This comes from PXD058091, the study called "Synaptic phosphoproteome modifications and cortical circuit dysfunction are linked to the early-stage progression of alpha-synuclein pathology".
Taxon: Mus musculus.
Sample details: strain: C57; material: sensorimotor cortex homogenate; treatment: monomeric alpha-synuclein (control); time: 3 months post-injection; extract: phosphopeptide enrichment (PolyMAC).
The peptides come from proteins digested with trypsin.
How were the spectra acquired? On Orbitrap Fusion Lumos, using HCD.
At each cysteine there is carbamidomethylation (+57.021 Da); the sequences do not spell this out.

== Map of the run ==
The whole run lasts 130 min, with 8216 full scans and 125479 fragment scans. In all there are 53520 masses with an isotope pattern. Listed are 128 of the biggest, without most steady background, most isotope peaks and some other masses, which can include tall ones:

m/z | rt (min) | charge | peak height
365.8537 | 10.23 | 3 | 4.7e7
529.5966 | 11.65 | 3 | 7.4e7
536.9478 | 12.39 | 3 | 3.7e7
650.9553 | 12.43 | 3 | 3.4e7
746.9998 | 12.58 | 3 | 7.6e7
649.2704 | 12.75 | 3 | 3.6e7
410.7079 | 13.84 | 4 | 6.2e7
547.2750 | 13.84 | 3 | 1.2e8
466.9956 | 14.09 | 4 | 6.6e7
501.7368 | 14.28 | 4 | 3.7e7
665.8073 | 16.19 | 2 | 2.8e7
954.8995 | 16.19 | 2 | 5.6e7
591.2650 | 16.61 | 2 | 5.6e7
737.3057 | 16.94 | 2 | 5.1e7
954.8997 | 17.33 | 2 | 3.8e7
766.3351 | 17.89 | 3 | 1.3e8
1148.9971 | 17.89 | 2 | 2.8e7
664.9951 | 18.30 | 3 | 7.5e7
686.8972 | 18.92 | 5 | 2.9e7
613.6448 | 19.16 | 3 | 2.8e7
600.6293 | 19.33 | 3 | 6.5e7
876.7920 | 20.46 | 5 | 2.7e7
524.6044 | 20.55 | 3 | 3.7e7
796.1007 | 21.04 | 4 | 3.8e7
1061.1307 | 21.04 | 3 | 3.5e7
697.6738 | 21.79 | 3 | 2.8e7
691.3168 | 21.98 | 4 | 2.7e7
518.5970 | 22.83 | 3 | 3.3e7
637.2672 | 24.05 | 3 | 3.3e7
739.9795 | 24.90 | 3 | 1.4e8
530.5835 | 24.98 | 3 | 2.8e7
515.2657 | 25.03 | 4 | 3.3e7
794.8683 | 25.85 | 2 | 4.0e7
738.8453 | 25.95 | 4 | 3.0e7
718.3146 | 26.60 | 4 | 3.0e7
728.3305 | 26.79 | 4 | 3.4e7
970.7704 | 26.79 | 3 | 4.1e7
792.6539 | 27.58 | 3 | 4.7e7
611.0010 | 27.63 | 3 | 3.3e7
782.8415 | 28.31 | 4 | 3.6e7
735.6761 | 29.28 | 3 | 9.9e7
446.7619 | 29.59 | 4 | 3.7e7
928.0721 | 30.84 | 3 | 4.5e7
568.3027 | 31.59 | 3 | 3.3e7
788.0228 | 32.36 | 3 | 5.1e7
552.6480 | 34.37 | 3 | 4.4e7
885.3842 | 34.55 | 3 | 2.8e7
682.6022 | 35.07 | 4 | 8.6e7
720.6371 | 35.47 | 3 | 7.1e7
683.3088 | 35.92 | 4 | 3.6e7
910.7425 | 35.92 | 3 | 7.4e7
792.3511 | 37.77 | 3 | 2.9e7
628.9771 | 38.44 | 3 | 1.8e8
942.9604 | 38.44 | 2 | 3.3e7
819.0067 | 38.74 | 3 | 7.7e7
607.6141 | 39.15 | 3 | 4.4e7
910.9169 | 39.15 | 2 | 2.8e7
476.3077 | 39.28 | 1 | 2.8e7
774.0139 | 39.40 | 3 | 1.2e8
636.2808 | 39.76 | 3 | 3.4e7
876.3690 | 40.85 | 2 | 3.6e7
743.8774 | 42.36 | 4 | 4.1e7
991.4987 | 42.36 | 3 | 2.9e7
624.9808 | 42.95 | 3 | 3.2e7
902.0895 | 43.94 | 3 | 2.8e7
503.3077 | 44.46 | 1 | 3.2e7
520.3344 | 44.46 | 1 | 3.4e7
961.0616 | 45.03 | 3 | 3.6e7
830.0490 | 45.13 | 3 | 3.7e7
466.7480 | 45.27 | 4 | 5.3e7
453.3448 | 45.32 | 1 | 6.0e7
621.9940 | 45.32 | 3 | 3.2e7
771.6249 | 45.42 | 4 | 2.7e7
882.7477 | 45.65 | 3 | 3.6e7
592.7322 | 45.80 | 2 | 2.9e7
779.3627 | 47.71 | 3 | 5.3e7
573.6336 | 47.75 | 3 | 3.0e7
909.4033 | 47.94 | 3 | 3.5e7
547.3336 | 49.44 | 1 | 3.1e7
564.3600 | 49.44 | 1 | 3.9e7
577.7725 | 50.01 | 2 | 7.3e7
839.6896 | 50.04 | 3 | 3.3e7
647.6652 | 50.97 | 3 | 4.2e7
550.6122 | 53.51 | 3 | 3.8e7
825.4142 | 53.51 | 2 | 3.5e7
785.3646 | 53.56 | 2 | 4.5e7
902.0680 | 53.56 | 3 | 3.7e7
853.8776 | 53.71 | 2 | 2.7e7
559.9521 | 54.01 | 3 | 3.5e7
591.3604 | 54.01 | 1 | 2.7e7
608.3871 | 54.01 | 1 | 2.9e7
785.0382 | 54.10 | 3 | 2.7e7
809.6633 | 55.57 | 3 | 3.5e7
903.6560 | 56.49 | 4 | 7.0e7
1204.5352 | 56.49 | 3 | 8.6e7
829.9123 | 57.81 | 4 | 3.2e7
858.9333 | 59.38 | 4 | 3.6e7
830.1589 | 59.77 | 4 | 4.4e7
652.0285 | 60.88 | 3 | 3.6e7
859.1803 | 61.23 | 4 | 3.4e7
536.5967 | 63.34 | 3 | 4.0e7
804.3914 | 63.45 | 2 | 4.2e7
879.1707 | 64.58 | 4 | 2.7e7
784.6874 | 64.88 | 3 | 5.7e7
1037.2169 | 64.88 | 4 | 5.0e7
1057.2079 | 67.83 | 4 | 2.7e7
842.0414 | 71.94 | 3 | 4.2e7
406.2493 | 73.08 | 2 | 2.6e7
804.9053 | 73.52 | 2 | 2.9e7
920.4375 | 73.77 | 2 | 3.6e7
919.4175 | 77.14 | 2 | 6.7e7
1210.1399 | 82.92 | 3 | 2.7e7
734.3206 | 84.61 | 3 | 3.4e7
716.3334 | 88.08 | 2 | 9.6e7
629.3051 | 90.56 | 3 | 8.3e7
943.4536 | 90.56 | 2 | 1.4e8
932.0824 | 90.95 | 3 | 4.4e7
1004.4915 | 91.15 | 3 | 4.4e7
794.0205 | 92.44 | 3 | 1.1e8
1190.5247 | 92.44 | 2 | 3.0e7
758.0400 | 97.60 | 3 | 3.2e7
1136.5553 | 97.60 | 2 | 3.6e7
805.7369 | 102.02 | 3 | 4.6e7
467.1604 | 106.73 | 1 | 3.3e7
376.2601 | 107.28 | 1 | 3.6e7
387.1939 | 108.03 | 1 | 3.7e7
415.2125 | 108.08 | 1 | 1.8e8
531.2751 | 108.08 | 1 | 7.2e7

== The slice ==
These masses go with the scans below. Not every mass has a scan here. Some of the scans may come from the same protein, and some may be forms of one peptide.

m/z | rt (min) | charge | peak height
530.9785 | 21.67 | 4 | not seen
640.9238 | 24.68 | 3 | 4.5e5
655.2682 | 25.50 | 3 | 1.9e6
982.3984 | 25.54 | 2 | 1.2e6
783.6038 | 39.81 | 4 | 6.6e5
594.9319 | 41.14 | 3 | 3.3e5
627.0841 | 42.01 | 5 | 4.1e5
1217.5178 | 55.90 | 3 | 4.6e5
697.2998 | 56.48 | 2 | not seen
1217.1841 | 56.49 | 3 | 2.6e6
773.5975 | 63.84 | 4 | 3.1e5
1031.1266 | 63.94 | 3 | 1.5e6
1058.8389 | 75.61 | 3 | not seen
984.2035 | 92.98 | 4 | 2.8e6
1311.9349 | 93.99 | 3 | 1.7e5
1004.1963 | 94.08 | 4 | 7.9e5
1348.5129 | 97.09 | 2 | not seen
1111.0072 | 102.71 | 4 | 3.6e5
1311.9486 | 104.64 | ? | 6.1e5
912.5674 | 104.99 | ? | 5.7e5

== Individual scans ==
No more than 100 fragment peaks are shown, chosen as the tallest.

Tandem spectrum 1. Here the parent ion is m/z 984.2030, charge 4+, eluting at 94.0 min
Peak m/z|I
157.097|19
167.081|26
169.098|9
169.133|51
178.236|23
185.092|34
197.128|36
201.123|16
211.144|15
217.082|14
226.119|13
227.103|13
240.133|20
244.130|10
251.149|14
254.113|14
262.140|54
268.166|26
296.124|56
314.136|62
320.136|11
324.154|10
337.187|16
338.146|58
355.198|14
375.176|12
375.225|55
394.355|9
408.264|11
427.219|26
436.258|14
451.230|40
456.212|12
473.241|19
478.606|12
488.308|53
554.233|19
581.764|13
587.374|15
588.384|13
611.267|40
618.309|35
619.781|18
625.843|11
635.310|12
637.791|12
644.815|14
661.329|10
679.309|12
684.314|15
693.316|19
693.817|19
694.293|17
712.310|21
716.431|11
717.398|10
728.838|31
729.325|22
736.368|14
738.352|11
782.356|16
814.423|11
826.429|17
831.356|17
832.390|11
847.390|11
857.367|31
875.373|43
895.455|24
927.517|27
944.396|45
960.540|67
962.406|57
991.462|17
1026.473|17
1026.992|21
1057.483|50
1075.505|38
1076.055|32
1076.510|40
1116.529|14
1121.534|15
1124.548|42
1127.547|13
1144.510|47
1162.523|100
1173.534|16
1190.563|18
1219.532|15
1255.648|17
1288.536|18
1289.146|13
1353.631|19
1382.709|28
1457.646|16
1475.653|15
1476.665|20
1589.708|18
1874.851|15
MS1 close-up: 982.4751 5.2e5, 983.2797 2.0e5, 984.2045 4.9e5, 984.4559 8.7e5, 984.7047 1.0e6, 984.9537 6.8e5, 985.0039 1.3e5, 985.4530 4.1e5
Peak annotations: 262.140 y2 +DK, 375.225 y3 +I, 488.308 y4 +I, 587.374 y5 +V, 960.540 y8 +PFE, 1127.547 y9 +S(+79.97), 1353.631 y11 +PE, 1173.534 y20^2, 991.462 y26^3, 338.146 b3 +AEH, 451.230 b4 +I, 226.119 b4^2, 611.267 b5 +C, 712.310 b6 +T, 875.373 b7 +Y, 962.406 b8 +S, 1162.523 b10 +LS, 581.764 b10^2, 1475.653 b13 +PSE, 244.130 y2-18, 1255.648 y11-98, 1026.473 y18-98^2, 1124.548 y20-98^2, 320.136 b3-18, 694.293 b6-18, 857.367 b7-18, 944.396 b8-18, 1057.483 b9-18, 1144.510 b10-18, 1457.646 b13-18, 729.325 b13-18^2, 684.314 a6, 157.097 SP-28 internal, 167.081 SP-18 internal, 169.133 PV-28 internal, 185.092 SP internal, 197.128 PV internal, 201.123 SL internal, 211.144 LP internal, 217.082 SE internal, 227.103 PE internal, 251.149 HI internal, 268.166 PVA internal, 296.124 PSE-18 internal, 314.136 PSE internal, 355.198 PVAS internal, 427.219 PSEL internal, 473.241 PFEV internal, 1476.665 b13 M+1
Sequence: AEHICTYSLSPSELPVASVEKDS(+79.97)PES(+79.97)PFEVIIDK
How sure: 70%
Next best: AEHICTYSLSPSELPVAS(+79.97)VEKDSPES(+79.97)PFEVIIDK (30%)
The site of the modification is ambiguous.

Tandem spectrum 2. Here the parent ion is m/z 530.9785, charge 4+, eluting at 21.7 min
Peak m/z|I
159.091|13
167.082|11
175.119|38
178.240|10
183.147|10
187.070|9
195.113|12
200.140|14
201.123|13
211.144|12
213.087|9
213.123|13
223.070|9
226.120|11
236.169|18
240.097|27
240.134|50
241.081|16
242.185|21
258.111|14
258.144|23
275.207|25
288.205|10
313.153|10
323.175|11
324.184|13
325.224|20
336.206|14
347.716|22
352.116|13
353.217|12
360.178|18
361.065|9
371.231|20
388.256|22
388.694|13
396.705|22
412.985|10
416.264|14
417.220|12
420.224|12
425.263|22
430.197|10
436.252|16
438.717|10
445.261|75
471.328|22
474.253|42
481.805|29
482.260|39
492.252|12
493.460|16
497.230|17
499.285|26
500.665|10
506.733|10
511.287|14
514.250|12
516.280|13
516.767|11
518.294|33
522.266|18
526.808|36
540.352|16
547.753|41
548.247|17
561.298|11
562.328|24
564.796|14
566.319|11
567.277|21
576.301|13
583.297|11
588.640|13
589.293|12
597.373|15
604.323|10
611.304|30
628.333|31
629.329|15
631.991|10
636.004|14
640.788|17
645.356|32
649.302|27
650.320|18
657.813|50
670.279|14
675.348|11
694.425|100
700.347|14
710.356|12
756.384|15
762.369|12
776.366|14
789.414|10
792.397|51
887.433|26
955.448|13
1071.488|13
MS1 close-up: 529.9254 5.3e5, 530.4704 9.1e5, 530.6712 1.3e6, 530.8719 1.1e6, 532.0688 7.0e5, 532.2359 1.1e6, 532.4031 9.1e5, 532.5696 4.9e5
Peak annotations: 175.119 y1 +R, 324.184 y6^2, 417.220 y8^2 +AD, 497.230 y9^2 +C, 547.753 y10^2 +T, 640.788 y11^2 +W, 200.140 b2 +AK, 159.091 imm W
Sequence: AKS(+79.97)PSSDSWTCADASTGRR with an M+1 precursor
How sure: 45%
Next best: AKSPSS(+79.97)DSWTCADASTGRR with an M+1 precursor (15%); AKSPS(+79.97)SDSWTCADASTGRR with an M+1 precursor (10%); AKSPSSDS(+79.97)WTCADASTGRR with an M+1 precursor (5%)
The site of the modification is ambiguous.

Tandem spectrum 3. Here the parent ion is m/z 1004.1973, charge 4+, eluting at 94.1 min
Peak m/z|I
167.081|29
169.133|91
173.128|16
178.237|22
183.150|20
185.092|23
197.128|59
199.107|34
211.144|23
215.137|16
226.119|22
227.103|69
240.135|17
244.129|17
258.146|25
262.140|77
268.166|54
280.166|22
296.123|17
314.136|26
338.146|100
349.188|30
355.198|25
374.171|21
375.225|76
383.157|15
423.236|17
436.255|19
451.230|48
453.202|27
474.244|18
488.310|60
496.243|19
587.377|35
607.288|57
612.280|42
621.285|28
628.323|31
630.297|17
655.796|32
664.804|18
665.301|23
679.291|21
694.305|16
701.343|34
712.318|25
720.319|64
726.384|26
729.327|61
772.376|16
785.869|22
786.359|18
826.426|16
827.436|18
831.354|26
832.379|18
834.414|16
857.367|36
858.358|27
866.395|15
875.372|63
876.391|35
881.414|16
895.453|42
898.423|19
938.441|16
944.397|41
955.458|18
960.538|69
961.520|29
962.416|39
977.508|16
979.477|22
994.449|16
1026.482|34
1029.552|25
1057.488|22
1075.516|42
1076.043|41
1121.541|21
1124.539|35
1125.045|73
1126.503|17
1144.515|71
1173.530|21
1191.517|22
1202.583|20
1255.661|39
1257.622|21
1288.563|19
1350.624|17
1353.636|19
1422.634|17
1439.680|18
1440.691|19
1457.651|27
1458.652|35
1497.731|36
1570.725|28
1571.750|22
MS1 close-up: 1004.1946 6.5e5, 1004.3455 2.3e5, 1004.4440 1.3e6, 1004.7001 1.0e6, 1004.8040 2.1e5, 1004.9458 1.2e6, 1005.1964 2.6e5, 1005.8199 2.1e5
Peak annotations: 262.140 y2 +DK, 375.225 y3 +I, 488.310 y4 +I, 587.377 y5 +V, 960.538 y8 +PFE, 1353.636 y11 +PES(+79.97), 1173.530 y20^2, 338.146 b3 +AEH, 451.230 b4 +I, 226.119 b4^2, 875.372 b7 +CTY, 244.129 y2-18, 1255.661 y11-98, 1026.482 y18-98^2, 1124.539 y20-98^2, 694.305 b6-18, 857.367 b7-18, 944.397 b8-18, 1057.488 b9-18, 1144.515 b10-98, 621.285 b11-98^2, 664.804 b12-98^2, 1457.651 b13-98, 729.327 b13-98^2, 1570.725 b14-98, 785.869 b14-98^2, 423.236 a4, 240.135 VAS-18 internal, 258.146 VAS internal, 268.166 PVA internal, 296.123 PSE-18 internal, 314.136 PSE internal, 355.198 PVAS internal, 374.171 PFE internal, 665.301 b12-98^2 M+1, 1125.045 y20-98^2 M+1, 1458.652 b13-98 M+1
Sequence: AEHICTYSLS(+79.97)PSELPVASVEKDS(+79.97)PES(+79.97)PFEVIIDK
How sure: 70%
Next best: AEHICTYSLS(+79.97)PSELPVAS(+79.97)VEKDSPES(+79.97)PFEVIIDK (25%)
The site of the modification is ambiguous.

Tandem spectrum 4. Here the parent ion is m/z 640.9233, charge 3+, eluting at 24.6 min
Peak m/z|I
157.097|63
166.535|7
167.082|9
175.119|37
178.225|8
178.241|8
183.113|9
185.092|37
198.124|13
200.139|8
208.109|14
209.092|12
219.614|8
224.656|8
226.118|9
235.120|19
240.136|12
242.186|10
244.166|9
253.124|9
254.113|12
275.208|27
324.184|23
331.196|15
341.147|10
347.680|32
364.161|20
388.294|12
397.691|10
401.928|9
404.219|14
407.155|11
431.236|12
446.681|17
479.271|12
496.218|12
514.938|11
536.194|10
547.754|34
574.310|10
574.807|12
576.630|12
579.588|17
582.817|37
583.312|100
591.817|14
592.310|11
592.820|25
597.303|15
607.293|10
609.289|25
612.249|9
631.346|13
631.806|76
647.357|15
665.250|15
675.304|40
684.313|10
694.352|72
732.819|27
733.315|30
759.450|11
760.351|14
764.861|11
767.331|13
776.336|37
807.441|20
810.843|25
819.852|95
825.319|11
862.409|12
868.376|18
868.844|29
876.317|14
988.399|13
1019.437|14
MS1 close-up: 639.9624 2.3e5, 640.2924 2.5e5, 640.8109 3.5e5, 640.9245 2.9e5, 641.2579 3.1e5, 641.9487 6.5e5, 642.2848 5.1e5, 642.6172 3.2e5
Peak annotations: 175.119 y1 +R, 647.357 y6, 324.184 y6^2, 547.754 y10^2, 825.319 y14^2, 868.844 y15^2 +S, 185.092 b2 +SP, 675.304 y12-98^2, 732.819 y13-98^2, 776.336 y14-98^2, 819.852 y15-98^2, 868.376 y16-98^2, 167.082 b2-18, 254.113 b3-18, 341.147 b4-18, 157.097 a2, 733.315 y13-98^2 M+1
Sequence: SPSSDS(+79.97)WTCADASTGRR
How sure: 98%

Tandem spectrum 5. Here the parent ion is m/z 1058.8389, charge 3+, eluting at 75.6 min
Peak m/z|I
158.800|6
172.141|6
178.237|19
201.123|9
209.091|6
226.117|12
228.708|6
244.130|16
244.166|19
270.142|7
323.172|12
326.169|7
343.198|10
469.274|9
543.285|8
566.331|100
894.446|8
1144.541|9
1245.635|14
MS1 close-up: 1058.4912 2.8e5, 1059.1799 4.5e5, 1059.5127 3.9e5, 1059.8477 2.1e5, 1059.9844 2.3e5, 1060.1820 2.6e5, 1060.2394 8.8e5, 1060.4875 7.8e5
Peak annotations: 244.166 y2 +PK, 469.274 y4 +PQ, 566.331 y5 +P, 244.130 b2 +DK, 343.198 b3 +V, 1245.635 y11-98, 226.117 b2-18, 326.169 b3-17, 201.123 SL internal, 323.172 PPQ internal
Sequence: DKVATLAEGKEWSLESSPAQNWT(+79.97)PPQPK
How sure: 40%
Next best: DKVATLAEGKEWSLESS(+79.97)PAQNWTPPQPK (10%)
The site of the modification is ambiguous.

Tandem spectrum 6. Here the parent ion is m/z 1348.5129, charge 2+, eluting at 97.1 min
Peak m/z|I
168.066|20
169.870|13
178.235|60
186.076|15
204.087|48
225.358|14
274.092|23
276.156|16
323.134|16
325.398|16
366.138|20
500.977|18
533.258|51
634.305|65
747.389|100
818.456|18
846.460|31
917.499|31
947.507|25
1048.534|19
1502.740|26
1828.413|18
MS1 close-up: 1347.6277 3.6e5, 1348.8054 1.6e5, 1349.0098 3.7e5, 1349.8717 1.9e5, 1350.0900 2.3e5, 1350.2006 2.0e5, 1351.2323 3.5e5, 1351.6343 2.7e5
Peak annotations: 276.156 y2 +EK, 533.258 y5 +GAE, 634.305 y6 +T, 747.389 y7 +L, 846.460 y8 +V, 917.499 y9 +A, 1048.534 y10 +M, 1502.740 y14
Sequence: YVEDT(+79.97)DGS(+79.97)S(+79.97)PEDLMAVLTGAEEK
How sure: 50%
Next best: Y(+79.97)VEDTDGS(+79.97)S(+79.97)PEDLMAVLTGAEEK (20%); Y(+79.97)VEDT(+79.97)DGSS(+79.97)PEDLMAVLTGAEEK (15%)
The site of the modification is ambiguous.

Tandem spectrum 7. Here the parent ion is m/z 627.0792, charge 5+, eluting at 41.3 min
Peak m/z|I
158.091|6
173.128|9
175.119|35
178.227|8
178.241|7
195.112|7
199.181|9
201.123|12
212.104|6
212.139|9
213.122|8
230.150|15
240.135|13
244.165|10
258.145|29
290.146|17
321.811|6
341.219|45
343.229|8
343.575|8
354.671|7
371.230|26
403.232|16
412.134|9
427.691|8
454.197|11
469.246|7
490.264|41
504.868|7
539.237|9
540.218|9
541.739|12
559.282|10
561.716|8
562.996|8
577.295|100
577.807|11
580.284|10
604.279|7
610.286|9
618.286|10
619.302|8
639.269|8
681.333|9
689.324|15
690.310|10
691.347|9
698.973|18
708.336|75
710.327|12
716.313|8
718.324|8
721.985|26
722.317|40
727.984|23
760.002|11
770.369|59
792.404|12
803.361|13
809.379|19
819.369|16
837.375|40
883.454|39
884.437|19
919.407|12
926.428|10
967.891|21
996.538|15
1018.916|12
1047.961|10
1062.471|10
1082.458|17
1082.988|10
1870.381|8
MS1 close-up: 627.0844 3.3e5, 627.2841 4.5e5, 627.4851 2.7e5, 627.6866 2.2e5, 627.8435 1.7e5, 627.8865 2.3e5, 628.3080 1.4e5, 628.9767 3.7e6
Peak annotations: 175.119 y1 +R, 290.146 y2 +D, 403.232 y3 +L, 490.264 y4 +S, 577.295 y5 +S, 708.336 y6 +M, 354.671 y6^2, 837.375 y7 +E, 230.150 b2 +KT, 1047.961 b21^2, 698.973 b21^3, 727.984 b22^3 +S, 158.091 y1-17, 559.282 y5-18, 819.369 y7-18, 212.139 b2-18, 213.122 b2-17, 1082.458 b22-18^2
Sequence: KTPEGRAS(+79.97)PALGSGHHDGSGDSLEMSSLDR
How sure: 50%
Next best: KTPEGRASPALGSGHHDGS(+79.97)GDSLEMSSLDR (30%); KTPEGRASPALGSGHHDGSGDS(+79.97)LEMSSLDR (5%)
The site of the modification is ambiguous.
Likely interfering peptide: SGIIIGAEGDPPK, charge 2, m/z 627.34; its peaks: 244.165 y2, 258.145 b3, 341.219 y3, 371.230 b4, 770.369 y8, 883.454 y9, 996.538 y10

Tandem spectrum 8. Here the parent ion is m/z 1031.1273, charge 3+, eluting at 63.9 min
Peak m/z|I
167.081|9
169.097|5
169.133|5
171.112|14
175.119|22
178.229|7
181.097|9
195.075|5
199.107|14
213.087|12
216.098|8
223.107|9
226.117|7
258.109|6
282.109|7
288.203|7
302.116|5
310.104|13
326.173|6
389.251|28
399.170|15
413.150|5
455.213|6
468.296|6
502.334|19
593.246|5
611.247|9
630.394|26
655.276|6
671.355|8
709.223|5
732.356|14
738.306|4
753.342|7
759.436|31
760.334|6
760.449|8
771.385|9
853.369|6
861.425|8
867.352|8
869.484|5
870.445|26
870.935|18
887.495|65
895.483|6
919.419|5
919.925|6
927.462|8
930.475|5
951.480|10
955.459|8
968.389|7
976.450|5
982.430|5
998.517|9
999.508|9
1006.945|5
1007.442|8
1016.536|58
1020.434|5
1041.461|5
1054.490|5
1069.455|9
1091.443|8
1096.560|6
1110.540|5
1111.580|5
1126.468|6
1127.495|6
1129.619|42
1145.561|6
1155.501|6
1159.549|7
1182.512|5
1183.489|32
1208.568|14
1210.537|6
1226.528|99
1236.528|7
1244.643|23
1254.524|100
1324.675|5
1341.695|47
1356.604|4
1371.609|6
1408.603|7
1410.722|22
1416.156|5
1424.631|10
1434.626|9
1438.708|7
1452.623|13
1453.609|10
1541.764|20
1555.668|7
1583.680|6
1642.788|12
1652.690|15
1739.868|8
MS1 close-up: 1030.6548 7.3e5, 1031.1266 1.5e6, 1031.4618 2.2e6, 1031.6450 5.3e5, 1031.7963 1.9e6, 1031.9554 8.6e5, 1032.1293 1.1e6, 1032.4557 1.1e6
Peak annotations: 175.119 y1 +R, 288.203 y2 +I, 389.251 y3 +T, 502.334 y4 +L, 630.394 y5 +Q, 759.436 y6 +E, 887.495 y7 +Q, 1016.536 y8 +E, 1129.619 y9 +L, 1244.643 y10 +D, 1341.695 y11 +P, 671.355 y11^2, 919.419 y15^2, 1356.604 y24^2, 738.306 b6, 867.352 b7 +E, 968.389 b8 +T, 1069.455 b9 +T, 1126.468 b10 +G, 1183.489 b11 +G, 1254.524 b12 +A, 1452.623 b14 +PT, 1583.680 b15 +M, 869.484 y7-18, 998.517 y8-18, 999.508 y8-17, 1324.675 y11-17, 1410.722 y12-98, 1541.764 y13-98, 771.385 y13-98^2, 1739.868 y15-98, 870.445 y15-98^2, 1434.626 b14-18, 1652.690 b16-98, 1182.512 b22-98^2, 223.107 a2, 1226.528 a12, 1424.631 a14, 1555.668 a15, 169.097 AP internal, 171.112 PT-28 internal, 181.097 PT-18 internal, 199.107 PT internal, 213.087 PD internal, 216.098 TGG internal, 226.117 GAP internal, 258.109 EQ internal, 326.173 PDL internal, 455.213 PDLE internal, 709.223 PTMS(+79.97)PD internal, 919.925 y15^2 M+1
Sequence: YSEDSRETTGGAPTMS(+79.97)PDLEQEQLTIR
How sure: 99%

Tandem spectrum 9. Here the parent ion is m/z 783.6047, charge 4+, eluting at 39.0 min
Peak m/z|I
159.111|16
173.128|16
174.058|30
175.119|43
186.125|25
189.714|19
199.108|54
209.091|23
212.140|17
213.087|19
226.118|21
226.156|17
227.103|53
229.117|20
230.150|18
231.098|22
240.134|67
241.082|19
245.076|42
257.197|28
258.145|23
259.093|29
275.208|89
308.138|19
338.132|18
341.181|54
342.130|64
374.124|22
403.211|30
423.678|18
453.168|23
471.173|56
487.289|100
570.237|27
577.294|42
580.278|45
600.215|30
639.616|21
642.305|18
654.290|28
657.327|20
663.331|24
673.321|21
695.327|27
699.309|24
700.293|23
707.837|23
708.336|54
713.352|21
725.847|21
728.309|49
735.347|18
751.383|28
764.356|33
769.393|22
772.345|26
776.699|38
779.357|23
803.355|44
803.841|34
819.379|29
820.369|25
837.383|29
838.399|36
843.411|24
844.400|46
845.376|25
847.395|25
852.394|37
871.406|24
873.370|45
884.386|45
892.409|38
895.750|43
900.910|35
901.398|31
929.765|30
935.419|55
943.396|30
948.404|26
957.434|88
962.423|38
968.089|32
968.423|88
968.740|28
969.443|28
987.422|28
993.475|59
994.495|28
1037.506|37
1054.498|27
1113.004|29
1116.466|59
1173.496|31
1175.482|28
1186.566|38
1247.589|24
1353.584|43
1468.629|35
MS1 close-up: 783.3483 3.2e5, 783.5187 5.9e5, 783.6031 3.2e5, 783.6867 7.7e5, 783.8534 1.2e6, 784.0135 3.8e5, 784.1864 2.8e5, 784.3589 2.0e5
Peak annotations: 175.119 y1 +R, 577.294 y5, 708.336 y6 +M, 837.383 y7 +E, 1037.506 y9 +SL, 1353.584 y13, 1468.629 y14 +D, 803.355 y15^2 +H, 1113.004 y22^2, 968.089 y28^3, 230.150 b2 +KT, 695.327 b14^2, 819.379 y7-18, 212.140 b2-18, 987.422 b9-17, 779.357 parent-17^4, 968.423 y28^3 M+1
Sequence: KTPEGRAS(+79.97)PALGSGHHDGSGDSLEMSSLDR
How sure: 80%
Next best: KT(+79.97)PEGRASPALGSGHHDGSGDSLEMSSLDR (10%)
The site of the modification is ambiguous.

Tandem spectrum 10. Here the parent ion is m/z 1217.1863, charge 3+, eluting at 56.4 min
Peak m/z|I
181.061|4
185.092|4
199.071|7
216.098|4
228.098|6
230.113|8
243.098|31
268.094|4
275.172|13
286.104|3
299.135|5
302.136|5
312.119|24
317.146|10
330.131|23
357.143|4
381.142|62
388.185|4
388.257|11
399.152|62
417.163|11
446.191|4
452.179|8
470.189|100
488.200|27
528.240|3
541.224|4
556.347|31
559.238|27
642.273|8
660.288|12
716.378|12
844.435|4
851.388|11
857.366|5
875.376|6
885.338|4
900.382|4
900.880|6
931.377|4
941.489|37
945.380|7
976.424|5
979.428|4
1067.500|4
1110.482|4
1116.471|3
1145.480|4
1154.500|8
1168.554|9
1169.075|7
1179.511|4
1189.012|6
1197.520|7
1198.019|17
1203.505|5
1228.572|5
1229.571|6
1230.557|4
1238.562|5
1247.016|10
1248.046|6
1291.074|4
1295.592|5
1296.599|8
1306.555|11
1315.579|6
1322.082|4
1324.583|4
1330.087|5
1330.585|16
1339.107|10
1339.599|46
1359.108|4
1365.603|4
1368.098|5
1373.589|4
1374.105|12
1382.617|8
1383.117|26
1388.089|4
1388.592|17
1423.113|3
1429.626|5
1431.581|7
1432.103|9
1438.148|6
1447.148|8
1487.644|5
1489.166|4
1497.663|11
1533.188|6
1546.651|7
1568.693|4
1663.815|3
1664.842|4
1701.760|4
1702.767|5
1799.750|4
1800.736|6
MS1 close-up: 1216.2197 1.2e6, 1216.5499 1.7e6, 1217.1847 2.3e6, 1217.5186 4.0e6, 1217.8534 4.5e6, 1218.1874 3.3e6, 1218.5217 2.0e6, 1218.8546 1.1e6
Peak annotations: 275.172 y3 +GAK, 388.257 y4 +L, 556.347 y6 +PA, 716.378 y7 +C, 844.435 y9 +GA, 941.489 y10 +P, 446.191 b5, 1663.815 y20-98, 357.143 b4-18
Sequence: AESSAATQS(+79.97)PSVSSSSSGAEPSALGGGGGS(+79.97)PGACPALGAK
How sure: 35%
Next best: AESSAAT(+79.97)QSPSVSSSSSGAEPSALGGGGGS(+79.97)PGACPALGAK (20%)
The site of the modification is ambiguous.

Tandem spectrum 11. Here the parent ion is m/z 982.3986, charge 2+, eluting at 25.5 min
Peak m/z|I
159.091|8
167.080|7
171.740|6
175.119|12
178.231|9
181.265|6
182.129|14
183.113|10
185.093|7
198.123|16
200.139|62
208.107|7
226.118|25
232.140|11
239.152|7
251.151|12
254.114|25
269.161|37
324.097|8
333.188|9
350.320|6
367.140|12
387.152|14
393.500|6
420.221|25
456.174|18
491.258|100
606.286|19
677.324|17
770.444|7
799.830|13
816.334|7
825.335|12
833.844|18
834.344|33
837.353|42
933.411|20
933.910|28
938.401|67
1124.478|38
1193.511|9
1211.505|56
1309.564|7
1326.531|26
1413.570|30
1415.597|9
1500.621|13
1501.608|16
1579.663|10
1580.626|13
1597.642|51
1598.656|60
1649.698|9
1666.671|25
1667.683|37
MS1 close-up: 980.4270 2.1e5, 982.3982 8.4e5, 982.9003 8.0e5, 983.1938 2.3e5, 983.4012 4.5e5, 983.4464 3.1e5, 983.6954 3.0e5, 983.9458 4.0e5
Peak annotations: 175.119 y1 +R, 232.140 y2 +G, 333.188 y3 +T, 420.221 y4 +S, 491.258 y5 +A, 606.286 y6 +D, 677.324 y7 +A, 837.353 y8 +C, 938.401 y9 +T, 1124.478 y10 +W, 1211.505 y11 +S, 1326.531 y12 +D, 1413.570 y13 +S, 1500.621 y14 +S, 1597.642 y15 +P, 200.139 b2 +AK, 367.140 b3 +S(+79.97), 1193.511 y11-18, 1579.663 y15-18, 1580.626 y15-17, 1666.671 y16-98, 833.844 y16-98^2, 182.129 b2-18, 183.113 b2-17, 269.161 b3-98, 933.411 parent-98^2, 167.080 PS-18 internal, 185.093 PS internal, 387.152 PSSD internal, 159.091 imm W, 834.344 y16-98^2 M+1, 933.910 parent-98^2 M+1, 1598.656 y15 M+1, 1667.683 y16-98 M+1
Sequence: AKS(+79.97)PSSDSWTCADASTGR
How sure: 99%

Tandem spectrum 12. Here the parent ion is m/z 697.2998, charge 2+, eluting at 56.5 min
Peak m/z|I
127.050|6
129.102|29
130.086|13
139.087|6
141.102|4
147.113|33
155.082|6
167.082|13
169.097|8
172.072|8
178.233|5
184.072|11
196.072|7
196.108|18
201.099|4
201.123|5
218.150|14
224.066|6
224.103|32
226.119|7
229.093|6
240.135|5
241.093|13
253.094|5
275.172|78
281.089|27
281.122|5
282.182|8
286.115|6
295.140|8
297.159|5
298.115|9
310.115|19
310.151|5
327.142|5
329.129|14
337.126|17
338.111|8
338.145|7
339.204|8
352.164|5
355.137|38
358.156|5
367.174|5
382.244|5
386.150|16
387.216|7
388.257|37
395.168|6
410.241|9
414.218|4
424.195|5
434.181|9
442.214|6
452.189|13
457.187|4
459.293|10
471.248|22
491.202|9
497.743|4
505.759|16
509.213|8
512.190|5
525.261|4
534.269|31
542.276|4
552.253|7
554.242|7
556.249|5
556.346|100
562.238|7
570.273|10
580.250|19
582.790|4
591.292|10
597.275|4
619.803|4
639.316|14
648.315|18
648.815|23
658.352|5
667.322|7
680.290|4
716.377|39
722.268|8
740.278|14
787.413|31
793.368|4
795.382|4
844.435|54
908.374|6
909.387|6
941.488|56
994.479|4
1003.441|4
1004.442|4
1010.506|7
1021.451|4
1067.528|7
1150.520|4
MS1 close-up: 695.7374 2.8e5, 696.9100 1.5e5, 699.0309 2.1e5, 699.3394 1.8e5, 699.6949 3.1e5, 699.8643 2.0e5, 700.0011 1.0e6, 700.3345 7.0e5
Peak annotations: 147.113 y1 +K, 218.150 y2 +A, 275.172 y3 +G, 388.257 y4 +L, 459.293 y5 +A, 556.346 y6 +P, 716.377 y7 +C, 787.413 y8 +A, 844.435 y9 +G, 941.488 y10 +P, 471.248 y10^2, 172.072 b3 +GGG, 229.093 b4 +G, 286.115 b5 +G, 129.102 y1-18, 130.086 y1-17, 201.123 y2-17, 1010.506 y11-98, 505.759 y11-98^2, 1067.528 y12-98, 534.269 y12-98^2, 591.292 y14-98^2, 619.803 y15-98^2, 355.137 b6-98, 452.189 b7-98, 509.213 b8-98, 580.250 b9-98, 740.278 b10-98, 908.374 b12-98, 1021.451 b13-98, 201.099 a4, 648.315 parent-98^2, 141.102 PA-28 internal, 155.082 PG internal, 169.097 PA internal, 226.119 PGA internal, 282.182 PAL internal, 329.129 ACP internal, 339.204 PALG internal, 386.150 PGAC internal, 410.241 PALGA internal, 442.214 CPAL internal, 554.242 PGACPA internal, 648.815 parent-98^2 M+1
Sequence: GGGGGS(+79.97)PGACPALGAK
How sure: 99%

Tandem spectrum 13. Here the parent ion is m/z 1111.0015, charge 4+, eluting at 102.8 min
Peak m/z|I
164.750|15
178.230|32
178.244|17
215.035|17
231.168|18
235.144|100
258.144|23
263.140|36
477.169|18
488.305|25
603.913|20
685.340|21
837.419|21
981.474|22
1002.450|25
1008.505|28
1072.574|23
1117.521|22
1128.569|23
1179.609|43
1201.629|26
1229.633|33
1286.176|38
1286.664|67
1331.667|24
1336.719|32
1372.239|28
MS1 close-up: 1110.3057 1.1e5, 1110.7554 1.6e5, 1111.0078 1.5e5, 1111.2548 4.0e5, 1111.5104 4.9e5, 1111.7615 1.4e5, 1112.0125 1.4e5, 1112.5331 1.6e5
Peak annotations: 488.305 y4, 1072.574 y10, 1201.629 y11 +E, 1229.633 y23^2, 1286.176 y24^2 +L, 263.140 b2 +YV, 258.144 y2-18, 235.144 a2
Sequence: YVEDTDGS(+79.97)S(+79.97)PEDLMAVLTGAEEKGIVDKEEGDVLEAVLEK with an M+1 precursor
How sure: 35%
Next best: YVEDT(+79.97)DGSS(+79.97)PEDLMAVLTGAEEKGIVDKEEGDVLEAVLEK with an M+1 precursor (20%)
The site of the modification is ambiguous.

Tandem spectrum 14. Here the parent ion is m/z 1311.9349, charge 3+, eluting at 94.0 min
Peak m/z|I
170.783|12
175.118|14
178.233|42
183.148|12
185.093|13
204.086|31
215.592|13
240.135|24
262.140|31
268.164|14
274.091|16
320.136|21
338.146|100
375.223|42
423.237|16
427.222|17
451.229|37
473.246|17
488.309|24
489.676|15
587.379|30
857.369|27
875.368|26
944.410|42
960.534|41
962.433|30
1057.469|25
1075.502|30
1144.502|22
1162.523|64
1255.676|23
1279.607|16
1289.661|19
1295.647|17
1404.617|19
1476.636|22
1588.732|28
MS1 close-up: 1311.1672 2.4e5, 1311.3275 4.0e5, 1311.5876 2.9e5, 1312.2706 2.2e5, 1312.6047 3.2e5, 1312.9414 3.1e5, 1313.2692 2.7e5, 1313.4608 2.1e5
Peak annotations: 262.140 y2 +DK, 375.223 y3 +I, 488.309 y4 +I, 587.379 y5 +V, 960.534 y8 +PFE, 338.146 b3 +AEH, 451.229 b4 +I, 875.368 b7 +CTY, 1075.502 b9 +SL, 1162.523 b10 +S, 1588.732 b14, 423.237 y7-18^2, 1255.676 y11-98, 320.136 b3-18, 857.369 b7-18, 944.410 b8-18, 1057.469 b9-18, 1144.502 b10-18, 185.093 SP internal, 268.164 PVA internal, 427.222 PSEL internal
Sequence: AEHICTYSLSPSELPVASVEKDS(+79.97)PES(+79.97)PFEVIIDK
How sure: 70%
Next best: AEHICTYSLSPSELPVAS(+79.97)VEKDSPES(+79.97)PFEVIIDK (15%)
The site of the modification is ambiguous.

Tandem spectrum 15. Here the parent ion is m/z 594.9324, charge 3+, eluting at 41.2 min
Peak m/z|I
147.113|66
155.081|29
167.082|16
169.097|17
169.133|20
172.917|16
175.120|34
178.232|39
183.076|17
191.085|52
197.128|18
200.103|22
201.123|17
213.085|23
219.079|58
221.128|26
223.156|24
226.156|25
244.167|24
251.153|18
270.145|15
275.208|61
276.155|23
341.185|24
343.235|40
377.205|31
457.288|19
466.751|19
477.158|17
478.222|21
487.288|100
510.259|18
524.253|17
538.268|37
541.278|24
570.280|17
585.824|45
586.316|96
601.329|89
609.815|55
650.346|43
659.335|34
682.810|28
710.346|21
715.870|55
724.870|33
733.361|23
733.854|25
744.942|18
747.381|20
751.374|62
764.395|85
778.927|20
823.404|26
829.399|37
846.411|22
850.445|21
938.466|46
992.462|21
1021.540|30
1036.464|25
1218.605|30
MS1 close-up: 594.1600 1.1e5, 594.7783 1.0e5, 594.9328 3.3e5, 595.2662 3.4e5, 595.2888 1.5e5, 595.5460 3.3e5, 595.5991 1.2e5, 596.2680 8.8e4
Peak annotations: 147.113 y1 +K, 275.208 y2 +K, 487.288 y4 +PD, 650.346 y5 +Y, 764.395 y6 +N, 1021.540 y9 +GSI, 219.079 b2 +M(+15.99)A, 538.268 y10-17^2, 1218.605 y12-98, 609.815 y12-98^2, 155.081 b2-64, 191.085 a2, 341.185 PDK internal
Sequence: M(+15.99)ATFGS(+79.97)AGSINYPDKK
How sure: 90%
Next best: M(+15.99)ATFGSAGS(+79.97)INYPDKK (5%)
The site of the modification is ambiguous.

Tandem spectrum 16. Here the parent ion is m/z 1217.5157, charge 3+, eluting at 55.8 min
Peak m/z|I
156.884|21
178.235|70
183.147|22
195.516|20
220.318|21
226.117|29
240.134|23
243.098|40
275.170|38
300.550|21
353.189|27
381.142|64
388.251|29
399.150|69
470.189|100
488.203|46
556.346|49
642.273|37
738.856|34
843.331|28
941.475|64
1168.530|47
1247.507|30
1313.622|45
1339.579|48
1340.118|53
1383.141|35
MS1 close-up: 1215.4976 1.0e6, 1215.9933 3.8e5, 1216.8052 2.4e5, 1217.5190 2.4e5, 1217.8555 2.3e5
Peak annotations: -
Sequence: no peptide assigned

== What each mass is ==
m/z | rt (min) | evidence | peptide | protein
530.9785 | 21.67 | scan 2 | AKS(+79.97)PSSDSWTCADASTGRR with an M+1 precursor (only a guess) | Arfgap1, if the peptide is right
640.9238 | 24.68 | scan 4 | SPSSDS(+79.97)WTCADASTGRR | Arfgap1
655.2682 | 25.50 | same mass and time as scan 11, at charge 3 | AKS(+79.97)PSSDSWTCADASTGR | Arfgap1
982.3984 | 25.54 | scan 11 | AKS(+79.97)PSSDSWTCADASTGR | Arfgap1
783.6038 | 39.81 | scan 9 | KTPEGRAS(+79.97)PALGSGHHDGSGDSLEMSSLDR (site uncertain) | Tomm70
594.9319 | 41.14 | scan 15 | M(+15.99)ATFGS(+79.97)AGSINYPDKK (site uncertain) | Srgap3
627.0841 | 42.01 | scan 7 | KTPEGRAS(+79.97)PALGSGHHDGSGDSLEMSSLDR (site uncertain) | Tomm70
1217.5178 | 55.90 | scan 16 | not assigned | -
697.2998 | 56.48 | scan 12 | GGGGGS(+79.97)PGACPALGAK | Rtn3
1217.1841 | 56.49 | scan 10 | AESSAATQS(+79.97)PSVSSSSSGAEPSALGGGGGS(+79.97)PGACPALGAK (only a guess) | Rtn3, if the peptide is right
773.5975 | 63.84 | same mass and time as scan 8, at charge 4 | YSEDSRETTGGAPTMS(+79.97)PDLEQEQLTIR | Rtn3
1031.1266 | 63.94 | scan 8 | YSEDSRETTGGAPTMS(+79.97)PDLEQEQLTIR | Rtn3
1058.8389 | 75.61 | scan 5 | DKVATLAEGKEWSLESSPAQNWT(+79.97)PPQPK (only a guess) | Arfgap1, if the peptide is right
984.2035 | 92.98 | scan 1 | AEHICTYSLSPSELPVASVEKDS(+79.97)PES(+79.97)PFEVIIDK (site uncertain) | Rtn3
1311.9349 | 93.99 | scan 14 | AEHICTYSLSPSELPVASVEKDS(+79.97)PES(+79.97)PFEVIIDK (site uncertain) | Rtn3
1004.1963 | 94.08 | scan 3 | AEHICTYSLS(+79.97)PSELPVASVEKDS(+79.97)PES(+79.97)PFEVIIDK (site uncertain) | Rtn3
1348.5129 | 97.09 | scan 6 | YVEDT(+79.97)DGS(+79.97)S(+79.97)PEDLMAVLTGAEEK (site uncertain) | Rtn3
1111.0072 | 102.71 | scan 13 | YVEDTDGS(+79.97)S(+79.97)PEDLMAVLTGAEEKGIVDKEEGDVLEAVLEK with an M+1 precursor (only a guess) | Rtn3, if the peptide is right
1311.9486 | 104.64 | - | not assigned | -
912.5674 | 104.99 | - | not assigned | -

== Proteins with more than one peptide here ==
- Scans 1, 3, 6, 8, 12 and 14: 4 peptides of Reticulon-3 (Rtn3, Q9ES97). These scans cover residues 26-41, 208-241, 589-611 and 658-684 of its 964 residues. Scans 10 and 13 may belong here too.
- Scans 4 and 11: 2 peptides of ADP-ribosylation factor GTPase-activating protein 1 (Arfgap1, Q9EPJ9). These scans cover residues 340-358 of its 414 residues. Scans 2 and 5 may belong here too.